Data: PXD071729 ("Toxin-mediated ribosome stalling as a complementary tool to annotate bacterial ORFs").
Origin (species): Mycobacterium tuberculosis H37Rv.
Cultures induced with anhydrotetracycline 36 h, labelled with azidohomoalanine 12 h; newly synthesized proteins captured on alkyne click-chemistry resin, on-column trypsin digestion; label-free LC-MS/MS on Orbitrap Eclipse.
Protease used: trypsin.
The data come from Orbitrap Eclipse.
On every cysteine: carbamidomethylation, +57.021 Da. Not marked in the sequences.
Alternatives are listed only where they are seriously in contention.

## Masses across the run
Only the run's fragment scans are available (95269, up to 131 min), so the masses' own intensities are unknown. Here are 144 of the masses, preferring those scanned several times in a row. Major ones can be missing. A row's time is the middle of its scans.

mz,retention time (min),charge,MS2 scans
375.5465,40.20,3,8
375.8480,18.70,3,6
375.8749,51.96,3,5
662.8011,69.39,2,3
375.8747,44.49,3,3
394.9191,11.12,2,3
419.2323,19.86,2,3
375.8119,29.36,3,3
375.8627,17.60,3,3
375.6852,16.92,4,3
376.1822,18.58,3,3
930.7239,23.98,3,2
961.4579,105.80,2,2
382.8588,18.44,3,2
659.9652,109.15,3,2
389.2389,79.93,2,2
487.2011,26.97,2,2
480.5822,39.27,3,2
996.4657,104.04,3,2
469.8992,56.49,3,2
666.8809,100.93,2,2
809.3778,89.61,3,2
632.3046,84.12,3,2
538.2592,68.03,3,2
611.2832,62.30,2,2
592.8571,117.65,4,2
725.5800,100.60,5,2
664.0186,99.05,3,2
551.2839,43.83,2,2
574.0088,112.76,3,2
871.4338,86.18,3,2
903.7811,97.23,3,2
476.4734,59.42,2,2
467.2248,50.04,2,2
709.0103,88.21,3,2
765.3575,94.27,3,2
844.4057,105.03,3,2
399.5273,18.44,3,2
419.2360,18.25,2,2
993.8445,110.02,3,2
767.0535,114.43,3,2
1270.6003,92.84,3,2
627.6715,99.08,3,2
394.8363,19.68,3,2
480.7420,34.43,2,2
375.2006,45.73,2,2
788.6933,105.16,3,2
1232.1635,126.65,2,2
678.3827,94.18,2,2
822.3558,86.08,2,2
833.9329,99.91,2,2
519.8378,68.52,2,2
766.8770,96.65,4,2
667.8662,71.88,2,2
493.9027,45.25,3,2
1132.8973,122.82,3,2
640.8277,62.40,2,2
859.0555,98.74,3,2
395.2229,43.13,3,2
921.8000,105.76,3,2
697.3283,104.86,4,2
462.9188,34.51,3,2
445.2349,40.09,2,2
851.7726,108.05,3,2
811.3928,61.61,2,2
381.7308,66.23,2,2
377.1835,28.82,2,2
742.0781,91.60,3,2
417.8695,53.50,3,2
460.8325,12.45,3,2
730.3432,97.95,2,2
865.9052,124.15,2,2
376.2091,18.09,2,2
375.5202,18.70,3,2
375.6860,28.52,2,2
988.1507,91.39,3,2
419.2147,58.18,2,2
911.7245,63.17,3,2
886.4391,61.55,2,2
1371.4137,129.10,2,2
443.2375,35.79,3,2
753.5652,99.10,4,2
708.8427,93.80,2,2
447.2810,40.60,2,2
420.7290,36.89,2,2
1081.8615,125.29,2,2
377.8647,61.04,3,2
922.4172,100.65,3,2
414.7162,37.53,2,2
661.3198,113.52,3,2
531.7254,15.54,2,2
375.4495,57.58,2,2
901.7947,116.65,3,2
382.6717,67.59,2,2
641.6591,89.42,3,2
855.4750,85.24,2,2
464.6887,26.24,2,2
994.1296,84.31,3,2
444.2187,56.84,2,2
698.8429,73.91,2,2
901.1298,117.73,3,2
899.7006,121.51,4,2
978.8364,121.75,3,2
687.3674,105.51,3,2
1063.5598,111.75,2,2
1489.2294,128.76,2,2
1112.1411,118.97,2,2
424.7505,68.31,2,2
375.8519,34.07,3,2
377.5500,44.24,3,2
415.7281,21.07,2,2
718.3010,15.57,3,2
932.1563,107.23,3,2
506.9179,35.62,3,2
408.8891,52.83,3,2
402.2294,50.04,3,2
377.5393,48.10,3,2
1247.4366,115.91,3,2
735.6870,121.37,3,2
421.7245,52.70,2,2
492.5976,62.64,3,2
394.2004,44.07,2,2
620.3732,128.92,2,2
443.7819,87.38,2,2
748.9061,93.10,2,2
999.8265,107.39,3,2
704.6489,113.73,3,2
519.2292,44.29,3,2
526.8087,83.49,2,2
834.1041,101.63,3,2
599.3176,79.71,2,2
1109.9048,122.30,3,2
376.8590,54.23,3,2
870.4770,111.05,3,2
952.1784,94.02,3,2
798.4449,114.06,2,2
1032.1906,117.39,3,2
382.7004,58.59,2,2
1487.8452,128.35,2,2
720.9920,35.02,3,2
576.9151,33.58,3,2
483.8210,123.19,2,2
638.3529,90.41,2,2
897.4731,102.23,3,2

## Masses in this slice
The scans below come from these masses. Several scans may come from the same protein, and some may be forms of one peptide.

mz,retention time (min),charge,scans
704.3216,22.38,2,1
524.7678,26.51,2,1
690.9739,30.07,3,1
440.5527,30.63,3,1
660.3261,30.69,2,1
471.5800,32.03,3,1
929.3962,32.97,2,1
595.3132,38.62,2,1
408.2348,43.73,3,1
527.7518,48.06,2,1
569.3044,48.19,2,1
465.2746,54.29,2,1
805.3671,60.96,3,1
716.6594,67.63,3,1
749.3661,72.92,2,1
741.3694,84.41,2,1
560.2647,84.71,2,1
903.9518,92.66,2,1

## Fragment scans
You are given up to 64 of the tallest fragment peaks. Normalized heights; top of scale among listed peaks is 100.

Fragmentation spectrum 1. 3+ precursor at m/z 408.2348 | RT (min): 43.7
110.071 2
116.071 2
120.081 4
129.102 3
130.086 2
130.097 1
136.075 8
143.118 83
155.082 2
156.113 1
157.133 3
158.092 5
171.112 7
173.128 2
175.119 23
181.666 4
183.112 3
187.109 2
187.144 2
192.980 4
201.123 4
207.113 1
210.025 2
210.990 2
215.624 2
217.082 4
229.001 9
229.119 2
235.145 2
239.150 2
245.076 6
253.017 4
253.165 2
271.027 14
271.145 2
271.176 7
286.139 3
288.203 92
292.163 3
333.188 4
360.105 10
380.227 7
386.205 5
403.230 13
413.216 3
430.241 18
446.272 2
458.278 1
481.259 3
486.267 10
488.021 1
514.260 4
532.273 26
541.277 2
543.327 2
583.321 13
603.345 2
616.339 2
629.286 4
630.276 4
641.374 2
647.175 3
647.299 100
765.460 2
Putative peptide: VRTEPPLPGTR
Estimated confidence: very strong, 99%
Protein: Ribonuclease E (rne, P71905)
Fragment assignments: 120.081: b2-17^2+ | 158.092: y1-17 | 175.119: y1 | 207.113: y4-17^2+ | 215.624: y4^2+ | 239.150: b2-17 | 292.163: b5^2+ | 333.188: y3 | 413.216: y4-17 | 430.241: y4 | 486.267: b4 | 543.327: y5 | 583.321: b5

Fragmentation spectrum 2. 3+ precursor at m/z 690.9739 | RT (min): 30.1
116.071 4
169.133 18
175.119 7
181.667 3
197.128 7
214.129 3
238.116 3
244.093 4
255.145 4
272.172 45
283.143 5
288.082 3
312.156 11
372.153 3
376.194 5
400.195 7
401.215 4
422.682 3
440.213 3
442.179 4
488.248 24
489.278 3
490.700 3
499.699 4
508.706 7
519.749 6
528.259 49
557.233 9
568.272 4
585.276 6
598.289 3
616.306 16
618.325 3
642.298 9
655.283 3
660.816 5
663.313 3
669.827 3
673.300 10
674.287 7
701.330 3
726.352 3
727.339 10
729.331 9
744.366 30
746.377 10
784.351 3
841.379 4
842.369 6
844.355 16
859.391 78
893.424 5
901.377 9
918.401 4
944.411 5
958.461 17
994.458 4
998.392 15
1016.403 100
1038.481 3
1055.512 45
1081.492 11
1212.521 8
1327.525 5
Putative peptide: GRGEQGGSDGDPVDQQSEPR
Estimated confidence: very strong, 99%
Protein: Ribonuclease E (rne, P71905)
Fragment assignments: 169.133: int(PV-28) | 175.119: y1 | 197.128: int(PV) | 214.129: b2 | 244.093: int(DQ) | 255.145: y2-17 | 272.172: y2 | 288.082: int(DGD) | 312.156: int(DPV) | 372.153: int(DQQ) | 400.195: b4 | 401.215: y3 | 422.682: b9^2+ | 440.213: int(PVDQ) | 488.248: y4 | 499.699: b11-18^2+ | 508.706: b11^2+ | 519.749: y9-17^2+ | 528.259: b5 | 557.233: b12^2+ | 568.272: int(PVDQQ) | 585.276: b6 | 616.306: y5 | 642.298: b7 | 701.330: a8 | 726.352: y6-18 | 727.339: y6-17 | 729.331: b8 | 744.366: y6 | 841.379: y7-18 | 842.369: y7-17 | 844.355: b9 | 859.391: y7 | 901.377: b10 | 958.461: y8 | 998.392: b11-18 | 1016.403: b11 | 1038.481: y9-17 | 1055.512: y9 | 1212.521: b13

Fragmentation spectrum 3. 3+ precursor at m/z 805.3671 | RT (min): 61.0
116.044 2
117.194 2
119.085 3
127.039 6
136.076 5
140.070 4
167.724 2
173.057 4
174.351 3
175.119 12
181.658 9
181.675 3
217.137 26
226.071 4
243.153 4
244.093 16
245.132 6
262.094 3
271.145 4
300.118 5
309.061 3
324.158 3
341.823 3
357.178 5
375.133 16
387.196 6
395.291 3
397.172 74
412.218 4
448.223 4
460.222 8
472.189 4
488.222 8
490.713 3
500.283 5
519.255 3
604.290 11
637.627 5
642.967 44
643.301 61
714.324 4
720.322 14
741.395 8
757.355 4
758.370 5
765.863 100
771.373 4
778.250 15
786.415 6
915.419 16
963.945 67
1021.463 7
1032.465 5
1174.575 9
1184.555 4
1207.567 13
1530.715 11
Putative peptide: MIDGAPPSDPPEPSQHEELPDR
Estimated confidence: strong, 90%
Protein: Ribonuclease E (rne, P71905)
Fragment assignments: 173.057: int(DG) | 175.119: y1 | 217.137: a2 | 244.093: int(DGA) | 245.132: b2 | 300.118: int(PSD) | 324.158: int(PPE) | 357.178: int(IDGA) | 387.196: y3 | 397.172: int(PPSD) | 448.223: y7^2+ | 460.222: a5 | 488.222: b5 | 500.283: y4 | 604.290: y10^2+ | 757.355: y13-17^2+ | 758.370: y6 | 765.863: y13^2+ | 915.419: y16^2+ | 963.945: y17^2+ | 1207.567: y10 | 1530.715: y13

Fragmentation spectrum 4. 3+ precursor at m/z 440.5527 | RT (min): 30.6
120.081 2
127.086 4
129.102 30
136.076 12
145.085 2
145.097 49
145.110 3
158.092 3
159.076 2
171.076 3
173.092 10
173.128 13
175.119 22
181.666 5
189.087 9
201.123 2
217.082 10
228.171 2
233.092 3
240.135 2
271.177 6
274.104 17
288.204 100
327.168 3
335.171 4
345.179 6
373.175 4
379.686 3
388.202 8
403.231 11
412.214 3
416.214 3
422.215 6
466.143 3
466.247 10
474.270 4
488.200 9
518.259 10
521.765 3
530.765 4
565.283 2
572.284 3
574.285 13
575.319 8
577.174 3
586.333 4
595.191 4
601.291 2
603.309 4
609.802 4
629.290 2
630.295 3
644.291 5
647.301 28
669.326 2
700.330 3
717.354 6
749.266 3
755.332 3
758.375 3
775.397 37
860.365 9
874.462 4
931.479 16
Putative peptide: TASEGVKEDDIR
Estimated confidence: very strong, 99%
Protein: Ribonuclease E (rne, P71905)
Fragment assignments: 145.097: a2 | 158.092: y1-17 | 159.076: int(AS) | 173.092: b2 | 175.119: y1 | 189.087: int(SE-28) | 217.082: int(SE) | 228.171: int(VK) | 271.177: y2-17 | 274.104: int(SEG) | 288.204: y2 | 373.175: int(KED) | 379.686: y6-17^2+ | 388.202: y6^2+ | 403.231: y3 | 466.247: y8^2+ | 488.200: int(KEDD) | 518.259: y4 | 521.765: y9-18^2+ | 530.765: y9^2+ | 565.283: y10-18^2+ | 574.285: y10^2+ | 601.291: y11-17^2+ | 609.802: y11^2+ | 629.290: y5-18 | 647.301: y5 | 758.375: y6-17 | 775.397: y6 | 874.462: y7 | 931.479: y8

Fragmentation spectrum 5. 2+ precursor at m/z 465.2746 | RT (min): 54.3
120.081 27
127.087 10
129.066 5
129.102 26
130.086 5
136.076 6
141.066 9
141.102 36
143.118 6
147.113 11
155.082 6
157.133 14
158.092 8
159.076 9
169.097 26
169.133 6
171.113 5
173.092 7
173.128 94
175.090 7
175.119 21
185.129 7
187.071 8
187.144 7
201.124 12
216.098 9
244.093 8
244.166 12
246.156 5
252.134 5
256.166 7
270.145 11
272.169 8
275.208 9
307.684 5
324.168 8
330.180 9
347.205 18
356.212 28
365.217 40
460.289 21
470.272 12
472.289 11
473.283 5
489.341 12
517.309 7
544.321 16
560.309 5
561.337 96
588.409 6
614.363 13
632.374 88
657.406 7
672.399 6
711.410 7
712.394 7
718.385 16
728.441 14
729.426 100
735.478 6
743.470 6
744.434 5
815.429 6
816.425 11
Putative peptide: SLPATLTAR
Estimated confidence: very strong, 99%
Protein: HTH-type transcriptional repressor Rv2887 (Rv2887, P9WME9)
Fragment assignments: 141.102: int(PA-28) | 155.082: int(AT-18) | 158.092: y1-17 | 169.097: int(PA) | 173.092: int(AT) | 173.128: a2 | 175.119: y1 | 201.124: b2 | 246.156: y2 | 252.134: int(PAT-18) | 270.145: int(PAT) | 272.169: y5-18^2+ | 307.684: y6-18^2+ | 330.180: y3-17 | 347.205: y3 | 356.212: y7-18^2+ | 365.217: y7^2+ | 460.289: y4 | 561.337: y5 | 614.363: y6-18 | 632.374: y6 | 711.410: y7-18 | 712.394: y7-17 | 729.426: y7

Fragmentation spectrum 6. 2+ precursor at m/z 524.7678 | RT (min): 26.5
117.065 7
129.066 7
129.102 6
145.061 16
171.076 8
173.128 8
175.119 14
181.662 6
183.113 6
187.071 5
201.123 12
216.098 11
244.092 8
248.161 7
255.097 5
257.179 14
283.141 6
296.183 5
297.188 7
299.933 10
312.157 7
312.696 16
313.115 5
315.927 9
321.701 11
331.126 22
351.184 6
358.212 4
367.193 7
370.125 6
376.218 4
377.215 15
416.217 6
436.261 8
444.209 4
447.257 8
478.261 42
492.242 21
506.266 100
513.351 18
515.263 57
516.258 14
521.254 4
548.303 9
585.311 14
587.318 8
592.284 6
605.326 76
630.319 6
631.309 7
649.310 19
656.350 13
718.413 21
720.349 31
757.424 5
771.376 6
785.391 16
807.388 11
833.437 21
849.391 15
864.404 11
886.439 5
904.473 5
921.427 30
Putative peptide: SGADLGTAQTK
Estimated confidence: very strong, 99%
Protein: Serine/threonine-protein kinase PknE (pknE, P9WI77)
Fragment assignments: 117.065: a2 | 129.102: y1-18 | 145.061: b2 | 216.098: b3 | 244.092: int(GAD) | 248.161: y2 | 313.115: b4-18 | 331.126: b4 | 358.212: y3-18 | 376.218: y3 | 416.217: a5 | 444.209: b5 | 447.257: y4 | 516.258: p-17^2+ | 548.303: y5 | 587.318: y6-18 | 605.326: y6 | 718.413: y7 | 833.437: y8 | 904.473: y9
Apparently also in the isolation window: GAGGSDLDTTR [z=2] - 129.066: b2 | 175.119: y1 | 377.215: y3 | 492.242: y4 | 720.349: y6 | 807.388: y7 | 864.404: y8 | 921.427: y9

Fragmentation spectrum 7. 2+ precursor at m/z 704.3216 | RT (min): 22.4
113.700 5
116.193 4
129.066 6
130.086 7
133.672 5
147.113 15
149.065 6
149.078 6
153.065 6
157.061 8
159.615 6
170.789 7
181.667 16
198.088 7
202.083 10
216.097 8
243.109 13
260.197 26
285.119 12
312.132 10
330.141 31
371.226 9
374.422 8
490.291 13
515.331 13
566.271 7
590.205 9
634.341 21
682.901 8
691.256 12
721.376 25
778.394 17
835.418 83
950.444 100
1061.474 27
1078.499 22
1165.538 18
Putative peptide: AGNSQDGGSGSTEIK
Estimated confidence: very strong, 99%
Protein: Ribonuclease E (rne, P71905)
Fragment assignments: 129.066: b2 | 130.086: y1-17 | 147.113: y1 | 198.088: int(SQ-18) | 202.083: int(NS) | 216.097: int(SQ) | 243.109: b3 | 260.197: y2 | 312.132: b4-18 | 330.141: b4 | 371.226: y3-18 | 490.291: y4 | 634.341: y6 | 721.376: y7 | 778.394: y8 | 835.418: y9 | 950.444: y10 | 1061.474: y11-17 | 1078.499: y11 | 1165.538: y12

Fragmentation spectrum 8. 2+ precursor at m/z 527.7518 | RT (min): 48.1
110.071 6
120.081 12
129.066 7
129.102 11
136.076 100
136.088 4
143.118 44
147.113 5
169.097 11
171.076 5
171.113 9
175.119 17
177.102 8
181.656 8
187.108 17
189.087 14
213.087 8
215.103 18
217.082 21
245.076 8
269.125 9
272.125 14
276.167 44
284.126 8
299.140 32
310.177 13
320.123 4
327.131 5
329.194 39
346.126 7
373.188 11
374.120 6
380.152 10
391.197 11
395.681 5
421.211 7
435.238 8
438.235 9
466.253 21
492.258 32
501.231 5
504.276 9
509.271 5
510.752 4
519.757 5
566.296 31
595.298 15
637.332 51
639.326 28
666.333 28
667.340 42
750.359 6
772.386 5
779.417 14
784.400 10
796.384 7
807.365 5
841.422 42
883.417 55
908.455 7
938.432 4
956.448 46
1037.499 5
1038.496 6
Putative peptide: EGTQFGPYR
Estimated confidence: strong, 95%
Protein: Serine/threonine-protein kinase PknE (pknE, P9WI77)
Fragment assignments: 120.081: immonium F | 136.076: immonium Y | 175.119: y1 | 435.238: y3 | 492.258: y4 | 639.326: y5 | 750.359: y6-17
Apparently also in the isolation window: VDGFAGAQYK [z=2] - 147.113: y1 | 215.103: b2 | 272.125: b3 | 310.177: y2 | 438.235: y3 | 509.271: y4 | 566.296: y5 | 637.332: y6 | 784.400: y7 | 841.422: y8 | 956.448: y9

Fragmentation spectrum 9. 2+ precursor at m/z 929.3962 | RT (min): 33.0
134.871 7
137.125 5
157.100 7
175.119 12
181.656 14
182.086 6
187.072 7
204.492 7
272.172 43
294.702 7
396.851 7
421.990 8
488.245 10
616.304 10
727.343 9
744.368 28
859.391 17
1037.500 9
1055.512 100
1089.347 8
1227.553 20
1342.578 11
Against scan 2, the neutral mass is about 213.12 Da lighter. Recurring here: that scan's y1, y2, y4, y5, y6, y7 and y9. Shifted by that mass: scan 2's b4 to 187.072 (b2 here).
Putative peptide: GEQGGSDGDPVDQQSEPR
Estimated confidence: very strong, 99%
Protein: Ribonuclease E (rne, P71905)
Fragment assignments: 175.119: y1 | 187.072: b2 | 272.172: y2 | 488.245: y4 | 616.304: y5 | 727.343: y6-17 | 744.368: y6 | 859.391: y7 | 1037.500: y9-18 | 1055.512: y9 | 1227.553: y11 | 1342.578: y12

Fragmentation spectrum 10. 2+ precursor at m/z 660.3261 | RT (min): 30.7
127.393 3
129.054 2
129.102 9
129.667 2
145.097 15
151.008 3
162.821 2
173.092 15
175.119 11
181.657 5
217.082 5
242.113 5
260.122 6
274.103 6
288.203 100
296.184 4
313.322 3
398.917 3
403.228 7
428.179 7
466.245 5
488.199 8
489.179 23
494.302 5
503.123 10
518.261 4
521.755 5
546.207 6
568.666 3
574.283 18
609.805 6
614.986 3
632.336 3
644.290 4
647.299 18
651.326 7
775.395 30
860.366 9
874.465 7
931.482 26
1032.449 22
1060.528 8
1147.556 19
The same neutral mass as scan 4, at another charge and at about the same time. The peaks in common include that scan's y4, y5, y6, y7, y8, y8^2+, y10^2+ and y11^2+.
Putative peptide: TASEGVKEDDIR
Estimated confidence: very strong, 99%
Protein: Ribonuclease E (rne, P71905)
Fragment assignments: 145.097: a2 | 173.092: b2 | 175.119: y1 | 217.082: int(SE) | 242.113: b3-18 | 260.122: b3 | 274.103: int(SEG) | 288.203: y2 | 403.228: y3 | 428.179: b5-18 | 466.245: y8^2+ | 488.199: int(KEDD) | 518.261: y4 | 521.755: y9-18^2+ | 574.283: y10^2+ | 609.805: y11^2+ | 647.299: y5 | 651.326: p-18^2+ | 775.395: y6 | 874.465: y7 | 931.482: y8 | 1032.449: b10 | 1060.528: y9 | 1147.556: y10

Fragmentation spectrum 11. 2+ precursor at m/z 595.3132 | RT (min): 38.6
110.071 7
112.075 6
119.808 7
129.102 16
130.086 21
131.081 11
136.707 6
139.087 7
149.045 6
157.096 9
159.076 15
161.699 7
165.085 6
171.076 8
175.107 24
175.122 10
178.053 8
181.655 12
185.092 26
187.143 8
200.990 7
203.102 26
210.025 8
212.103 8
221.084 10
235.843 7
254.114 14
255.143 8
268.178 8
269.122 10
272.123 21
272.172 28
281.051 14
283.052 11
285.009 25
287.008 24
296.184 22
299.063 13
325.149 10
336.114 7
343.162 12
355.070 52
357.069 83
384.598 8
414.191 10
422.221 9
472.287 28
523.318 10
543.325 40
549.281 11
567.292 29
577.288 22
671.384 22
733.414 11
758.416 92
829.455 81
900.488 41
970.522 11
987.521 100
Putative peptide: TTSAASQASLPR
Estimated confidence: very strong, 99%
Protein: HTH-type transcriptional regulator EthR (ethR, P9WMC1)
Fragment assignments: 131.081: int(SA-28) | 159.076: int(SA) | 175.107: a2 | 175.122: y1 | 185.092: b2-18 | 203.102: b2 | 255.143: y2-17 | 272.123: b3-18 | 272.172: y2 | 343.162: b4-18 | 472.287: y4 | 543.325: y5 | 671.384: y6 | 758.416: y7 | 829.455: y8 | 900.488: y9 | 987.521: y10

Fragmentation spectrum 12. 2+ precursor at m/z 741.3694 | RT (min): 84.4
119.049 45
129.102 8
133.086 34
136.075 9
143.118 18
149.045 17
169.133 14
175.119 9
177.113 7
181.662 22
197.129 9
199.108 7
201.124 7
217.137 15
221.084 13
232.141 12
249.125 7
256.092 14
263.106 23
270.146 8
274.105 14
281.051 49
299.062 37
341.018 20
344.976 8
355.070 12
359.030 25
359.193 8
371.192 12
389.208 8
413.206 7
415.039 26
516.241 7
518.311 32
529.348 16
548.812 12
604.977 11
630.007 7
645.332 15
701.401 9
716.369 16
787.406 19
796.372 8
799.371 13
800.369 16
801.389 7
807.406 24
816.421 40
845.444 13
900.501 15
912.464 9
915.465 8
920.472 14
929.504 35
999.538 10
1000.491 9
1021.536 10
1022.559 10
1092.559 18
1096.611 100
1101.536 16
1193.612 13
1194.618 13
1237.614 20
Putative peptide: LMSETLSSDPVFR
Estimated confidence: strong, 90%
Protein: Serine/threonine-protein kinase PknE (pknE, P9WI77)
Fragment assignments: 175.119: y1 | 217.137: a2 | 518.311: y4 | 807.406: y7 | 1021.536: y9 | 1237.614: y11
Apparently also in the isolation window: GTDIPVIAAGGIADGR [z=2] - 232.141: y2 | 274.105: b3 | 645.332: y7 | 716.369: y8 | 787.406: y9 | 1096.611: y12

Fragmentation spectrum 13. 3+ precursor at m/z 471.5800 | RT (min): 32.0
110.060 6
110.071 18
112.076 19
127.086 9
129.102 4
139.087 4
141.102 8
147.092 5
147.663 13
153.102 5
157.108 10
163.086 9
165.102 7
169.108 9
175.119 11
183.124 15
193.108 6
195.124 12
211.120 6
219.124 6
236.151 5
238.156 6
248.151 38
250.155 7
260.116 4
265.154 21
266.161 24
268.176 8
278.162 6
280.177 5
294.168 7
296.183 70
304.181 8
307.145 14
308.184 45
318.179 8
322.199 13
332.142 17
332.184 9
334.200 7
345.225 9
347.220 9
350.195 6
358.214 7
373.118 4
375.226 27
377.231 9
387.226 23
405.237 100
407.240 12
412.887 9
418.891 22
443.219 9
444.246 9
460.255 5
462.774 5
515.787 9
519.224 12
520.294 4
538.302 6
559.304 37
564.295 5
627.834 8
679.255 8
Putative peptide: SAHSTVDRVDAVR
Estimated confidence: strong, 90%
Protein: Ribonuclease E (rne, P71905)
Fragment assignments: 110.071: immonium H | 157.108: y1-18 | 175.119: y1 | 345.225: y3 | 358.214: y6^2+ | 418.891: y11^3+ | 460.255: y4 | 515.787: y9^2+ | 559.304: y10^2+ | 627.834: y11^2+

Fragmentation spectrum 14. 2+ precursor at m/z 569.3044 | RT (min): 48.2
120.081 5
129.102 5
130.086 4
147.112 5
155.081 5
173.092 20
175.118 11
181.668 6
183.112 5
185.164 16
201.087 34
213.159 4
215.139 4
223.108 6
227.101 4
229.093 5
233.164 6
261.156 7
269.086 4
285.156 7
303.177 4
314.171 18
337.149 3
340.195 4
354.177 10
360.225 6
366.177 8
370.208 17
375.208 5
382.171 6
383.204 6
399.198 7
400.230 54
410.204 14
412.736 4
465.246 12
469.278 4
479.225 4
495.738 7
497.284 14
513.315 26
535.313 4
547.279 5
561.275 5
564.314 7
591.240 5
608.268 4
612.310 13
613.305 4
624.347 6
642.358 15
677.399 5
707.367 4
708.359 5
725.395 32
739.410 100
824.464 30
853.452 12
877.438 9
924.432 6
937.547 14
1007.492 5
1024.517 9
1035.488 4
Putative peptide: LGNNPELPGAR
Estimated confidence: very strong, 99%
Protein: Uncharacterized protein (Rv0184, O07428)
Fragment assignments: 155.081: int(PG) | 175.118: y1 | 227.101: int(PE) | 229.093: int(NN) | 285.156: b3 | 303.177: y3 | 370.208: y7^2+ | 382.171: b4-17 | 383.204: y4-17 | 399.198: b4 | 400.230: y4 | 479.225: b5-17 | 513.315: y5 | 608.268: b6-17 | 624.347: y6-18 | 642.358: y6 | 739.410: y7 | 853.452: y8 | 1007.492: y10-17 | 1024.517: y10
Apparently also in the isolation window: AEIVLDHVNK [z=2] - 147.112: y1 | 201.087: b2 | 261.156: y2 | 314.171: b3 | 360.225: y3 | 497.284: y4 | 612.310: y5 | 725.395: y6 | 824.464: y7 | 937.547: y8

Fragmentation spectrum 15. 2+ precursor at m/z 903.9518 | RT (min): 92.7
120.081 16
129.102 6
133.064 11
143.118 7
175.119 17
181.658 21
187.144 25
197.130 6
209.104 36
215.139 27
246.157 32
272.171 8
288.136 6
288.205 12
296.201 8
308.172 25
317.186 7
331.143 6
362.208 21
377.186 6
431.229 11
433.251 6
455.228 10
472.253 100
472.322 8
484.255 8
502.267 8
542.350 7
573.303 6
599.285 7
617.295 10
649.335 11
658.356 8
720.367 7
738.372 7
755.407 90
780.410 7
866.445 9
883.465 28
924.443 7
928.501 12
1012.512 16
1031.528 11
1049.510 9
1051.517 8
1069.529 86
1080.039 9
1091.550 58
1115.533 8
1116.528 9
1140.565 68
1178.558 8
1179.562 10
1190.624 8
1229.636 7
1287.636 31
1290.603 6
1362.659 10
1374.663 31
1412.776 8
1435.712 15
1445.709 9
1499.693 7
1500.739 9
Putative peptide: TLFASFAGEQPSVPEAR
Estimated confidence: very strong, 99%
Protein: HTH-type transcriptional regulator EthR (ethR, P9WMC1)
Fragment assignments: 120.081: immonium F | 175.119: y1 | 187.144: a2 | 197.130: b2-18 | 215.139: b2 | 246.157: y2 | 362.208: b3 | 377.186: int(ASFA) | 433.251: b4 | 455.228: y4-17 | 472.253: y4 | 502.267: b5-18 | 649.335: b6-18 | 658.356: y6 | 720.367: b7-18 | 755.407: y7 | 866.445: y8-17 | 883.465: y8 | 924.443: b9 | 1012.512: y9 | 1051.517: y10-18 | 1069.529: y10 | 1140.565: y11 | 1287.636: y12 | 1374.663: y13 | 1445.709: y14

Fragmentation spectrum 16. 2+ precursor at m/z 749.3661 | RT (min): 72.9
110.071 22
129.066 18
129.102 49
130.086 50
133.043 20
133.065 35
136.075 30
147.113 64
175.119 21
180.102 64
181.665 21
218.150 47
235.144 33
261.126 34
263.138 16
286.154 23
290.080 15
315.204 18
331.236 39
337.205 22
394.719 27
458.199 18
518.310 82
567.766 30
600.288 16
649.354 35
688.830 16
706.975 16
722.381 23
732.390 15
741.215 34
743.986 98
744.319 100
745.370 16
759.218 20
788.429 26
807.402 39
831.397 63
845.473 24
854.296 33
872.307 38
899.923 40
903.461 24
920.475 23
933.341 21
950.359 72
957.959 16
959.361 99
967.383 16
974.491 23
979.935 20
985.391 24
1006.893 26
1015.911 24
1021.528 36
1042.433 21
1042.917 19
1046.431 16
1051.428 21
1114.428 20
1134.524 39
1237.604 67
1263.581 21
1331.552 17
Compared with scan 12, the neutral mass is about 15.99 Da heavier. Shared peaks include scan 12's y1, y4, y7, y9 and y11.
Putative peptide: LM(+15.99)SETLSSDPVFR
Estimated confidence: very strong, 99%
Protein: Serine/threonine-protein kinase PknE (pknE, P9WI77)
Fragment assignments: 175.119: y1 | 261.126: b2 | 518.310: y4 | 807.402: y7 | 903.461: y8-17 | 920.475: y8 | 1021.528: y9 | 1237.604: y11
Apparently also in the isolation window: ECCHGDLLECADDRADLAK [z=3] - 147.113: y1 | 218.150: y2 | 290.080: b2 | 331.236: y3 | 759.218: b6 | 788.429: y7 | 872.307: b7 | 974.491: y9 | 985.391: b8 | 1114.428: b9 | 1134.524: y10

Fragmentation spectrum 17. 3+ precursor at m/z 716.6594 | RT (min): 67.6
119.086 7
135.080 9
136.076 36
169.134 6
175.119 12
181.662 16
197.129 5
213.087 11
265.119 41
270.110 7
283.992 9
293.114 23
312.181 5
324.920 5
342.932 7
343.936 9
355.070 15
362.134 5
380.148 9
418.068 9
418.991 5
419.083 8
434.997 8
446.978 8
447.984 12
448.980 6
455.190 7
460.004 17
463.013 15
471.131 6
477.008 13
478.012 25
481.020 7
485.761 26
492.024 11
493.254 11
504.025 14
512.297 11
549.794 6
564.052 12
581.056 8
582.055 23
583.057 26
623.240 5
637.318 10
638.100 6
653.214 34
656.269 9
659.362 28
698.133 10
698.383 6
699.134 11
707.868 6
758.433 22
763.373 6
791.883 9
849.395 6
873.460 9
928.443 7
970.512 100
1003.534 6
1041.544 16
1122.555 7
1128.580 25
Putative peptide: YESADGPDGQSAPDVFTVHR
Estimated confidence: very strong, 99%
Protein: Ribonuclease E (rne, P71905)
Fragment assignments: 136.076: immonium Y | 175.119: y1 | 213.087: int(PD) | 265.119: a2 | 270.110: int(DGP) | 293.114: b2 | 312.181: y2 | 362.134: b3-18 | 380.148: b3 | 485.761: y8^2+ | 512.297: y4 | 623.240: b6 | 659.362: y5 | 758.433: y6 | 763.373: y14^2+ | 791.883: y15^2+ | 849.395: y16^2+ | 873.460: y7 | 928.443: y18^2+ | 970.512: y8 | 1041.544: y9 | 1128.580: y10

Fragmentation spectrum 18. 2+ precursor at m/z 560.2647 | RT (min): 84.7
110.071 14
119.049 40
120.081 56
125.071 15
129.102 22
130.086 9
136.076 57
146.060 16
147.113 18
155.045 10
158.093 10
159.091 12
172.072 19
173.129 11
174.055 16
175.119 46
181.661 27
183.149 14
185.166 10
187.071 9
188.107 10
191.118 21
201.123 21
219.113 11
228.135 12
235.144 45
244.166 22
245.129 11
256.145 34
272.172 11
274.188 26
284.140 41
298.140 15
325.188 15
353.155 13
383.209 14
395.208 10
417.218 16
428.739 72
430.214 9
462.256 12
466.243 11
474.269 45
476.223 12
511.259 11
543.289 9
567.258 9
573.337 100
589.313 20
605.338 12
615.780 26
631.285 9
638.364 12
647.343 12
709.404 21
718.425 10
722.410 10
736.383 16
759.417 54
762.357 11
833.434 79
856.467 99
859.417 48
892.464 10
Putative peptide: NGDPFIWDR
Estimated confidence: very strong, 99%
Protein: Probable conserved transmembrane protein (Rv0680c, I6Y4F1)
Fragment assignments: 120.081: immonium F | 155.045: b2-17 | 158.093: y1-17 | 159.091: immonium W | 172.072: b2 | 175.119: y1 | 417.218: y6^2+ | 476.223: y3 | 589.313: y4 | 736.383: y5 | 833.434: y6

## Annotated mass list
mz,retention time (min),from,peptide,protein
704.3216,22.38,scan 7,AGNSQDGGSGSTEIK,rne
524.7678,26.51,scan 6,SGADLGTAQTK,pknE
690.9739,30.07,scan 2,GRGEQGGSDGDPVDQQSEPR,rne
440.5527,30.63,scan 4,TASEGVKEDDIR,rne
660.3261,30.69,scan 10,TASEGVKEDDIR,rne
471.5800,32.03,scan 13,SAHSTVDRVDAVR,rne
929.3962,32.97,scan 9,GEQGGSDGDPVDQQSEPR,rne
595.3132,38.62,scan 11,TTSAASQASLPR,ethR
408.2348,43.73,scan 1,VRTEPPLPGTR,rne
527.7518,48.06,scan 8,EGTQFGPYR,pknE
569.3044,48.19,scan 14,LGNNPELPGAR,Uncharacterized protein (O07428)
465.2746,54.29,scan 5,SLPATLTAR,Rv2887
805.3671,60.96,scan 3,MIDGAPPSDPPEPSQHEELPDR,rne
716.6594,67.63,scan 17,YESADGPDGQSAPDVFTVHR,rne
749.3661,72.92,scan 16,LM(+15.99)SETLSSDPVFR,pknE
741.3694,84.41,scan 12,LMSETLSSDPVFR,pknE
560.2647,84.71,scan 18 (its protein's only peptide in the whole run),NGDPFIWDR,Probable conserved transmembrane protein (I6Y4F1) (rests on one peptide)
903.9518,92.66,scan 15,TLFASFAGEQPSVPEAR,ethR

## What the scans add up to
- Scans 1, 2, 3, 4, 7, 9, 10, 13 and 17: 8 peptides of Ribonuclease E (rne, P71905). These scans cover residues 1-22, 52-64, 170-189, 274-288, 339-349, 502-513 and 595-614 of its 953 residues.
- Scans 6, 8, 12 and 16: 3 peptides of Serine/threonine-protein kinase PknE (pknE, P9WI77). These scans cover residues 9-17, 46-58 and 517-527 of its 566 residues.
- Scans 11 and 15: 2 peptides of HTH-type transcriptional regulator EthR (ethR, P9WMC1). These scans cover residues 2-13 and 182-198 of its 216 residues.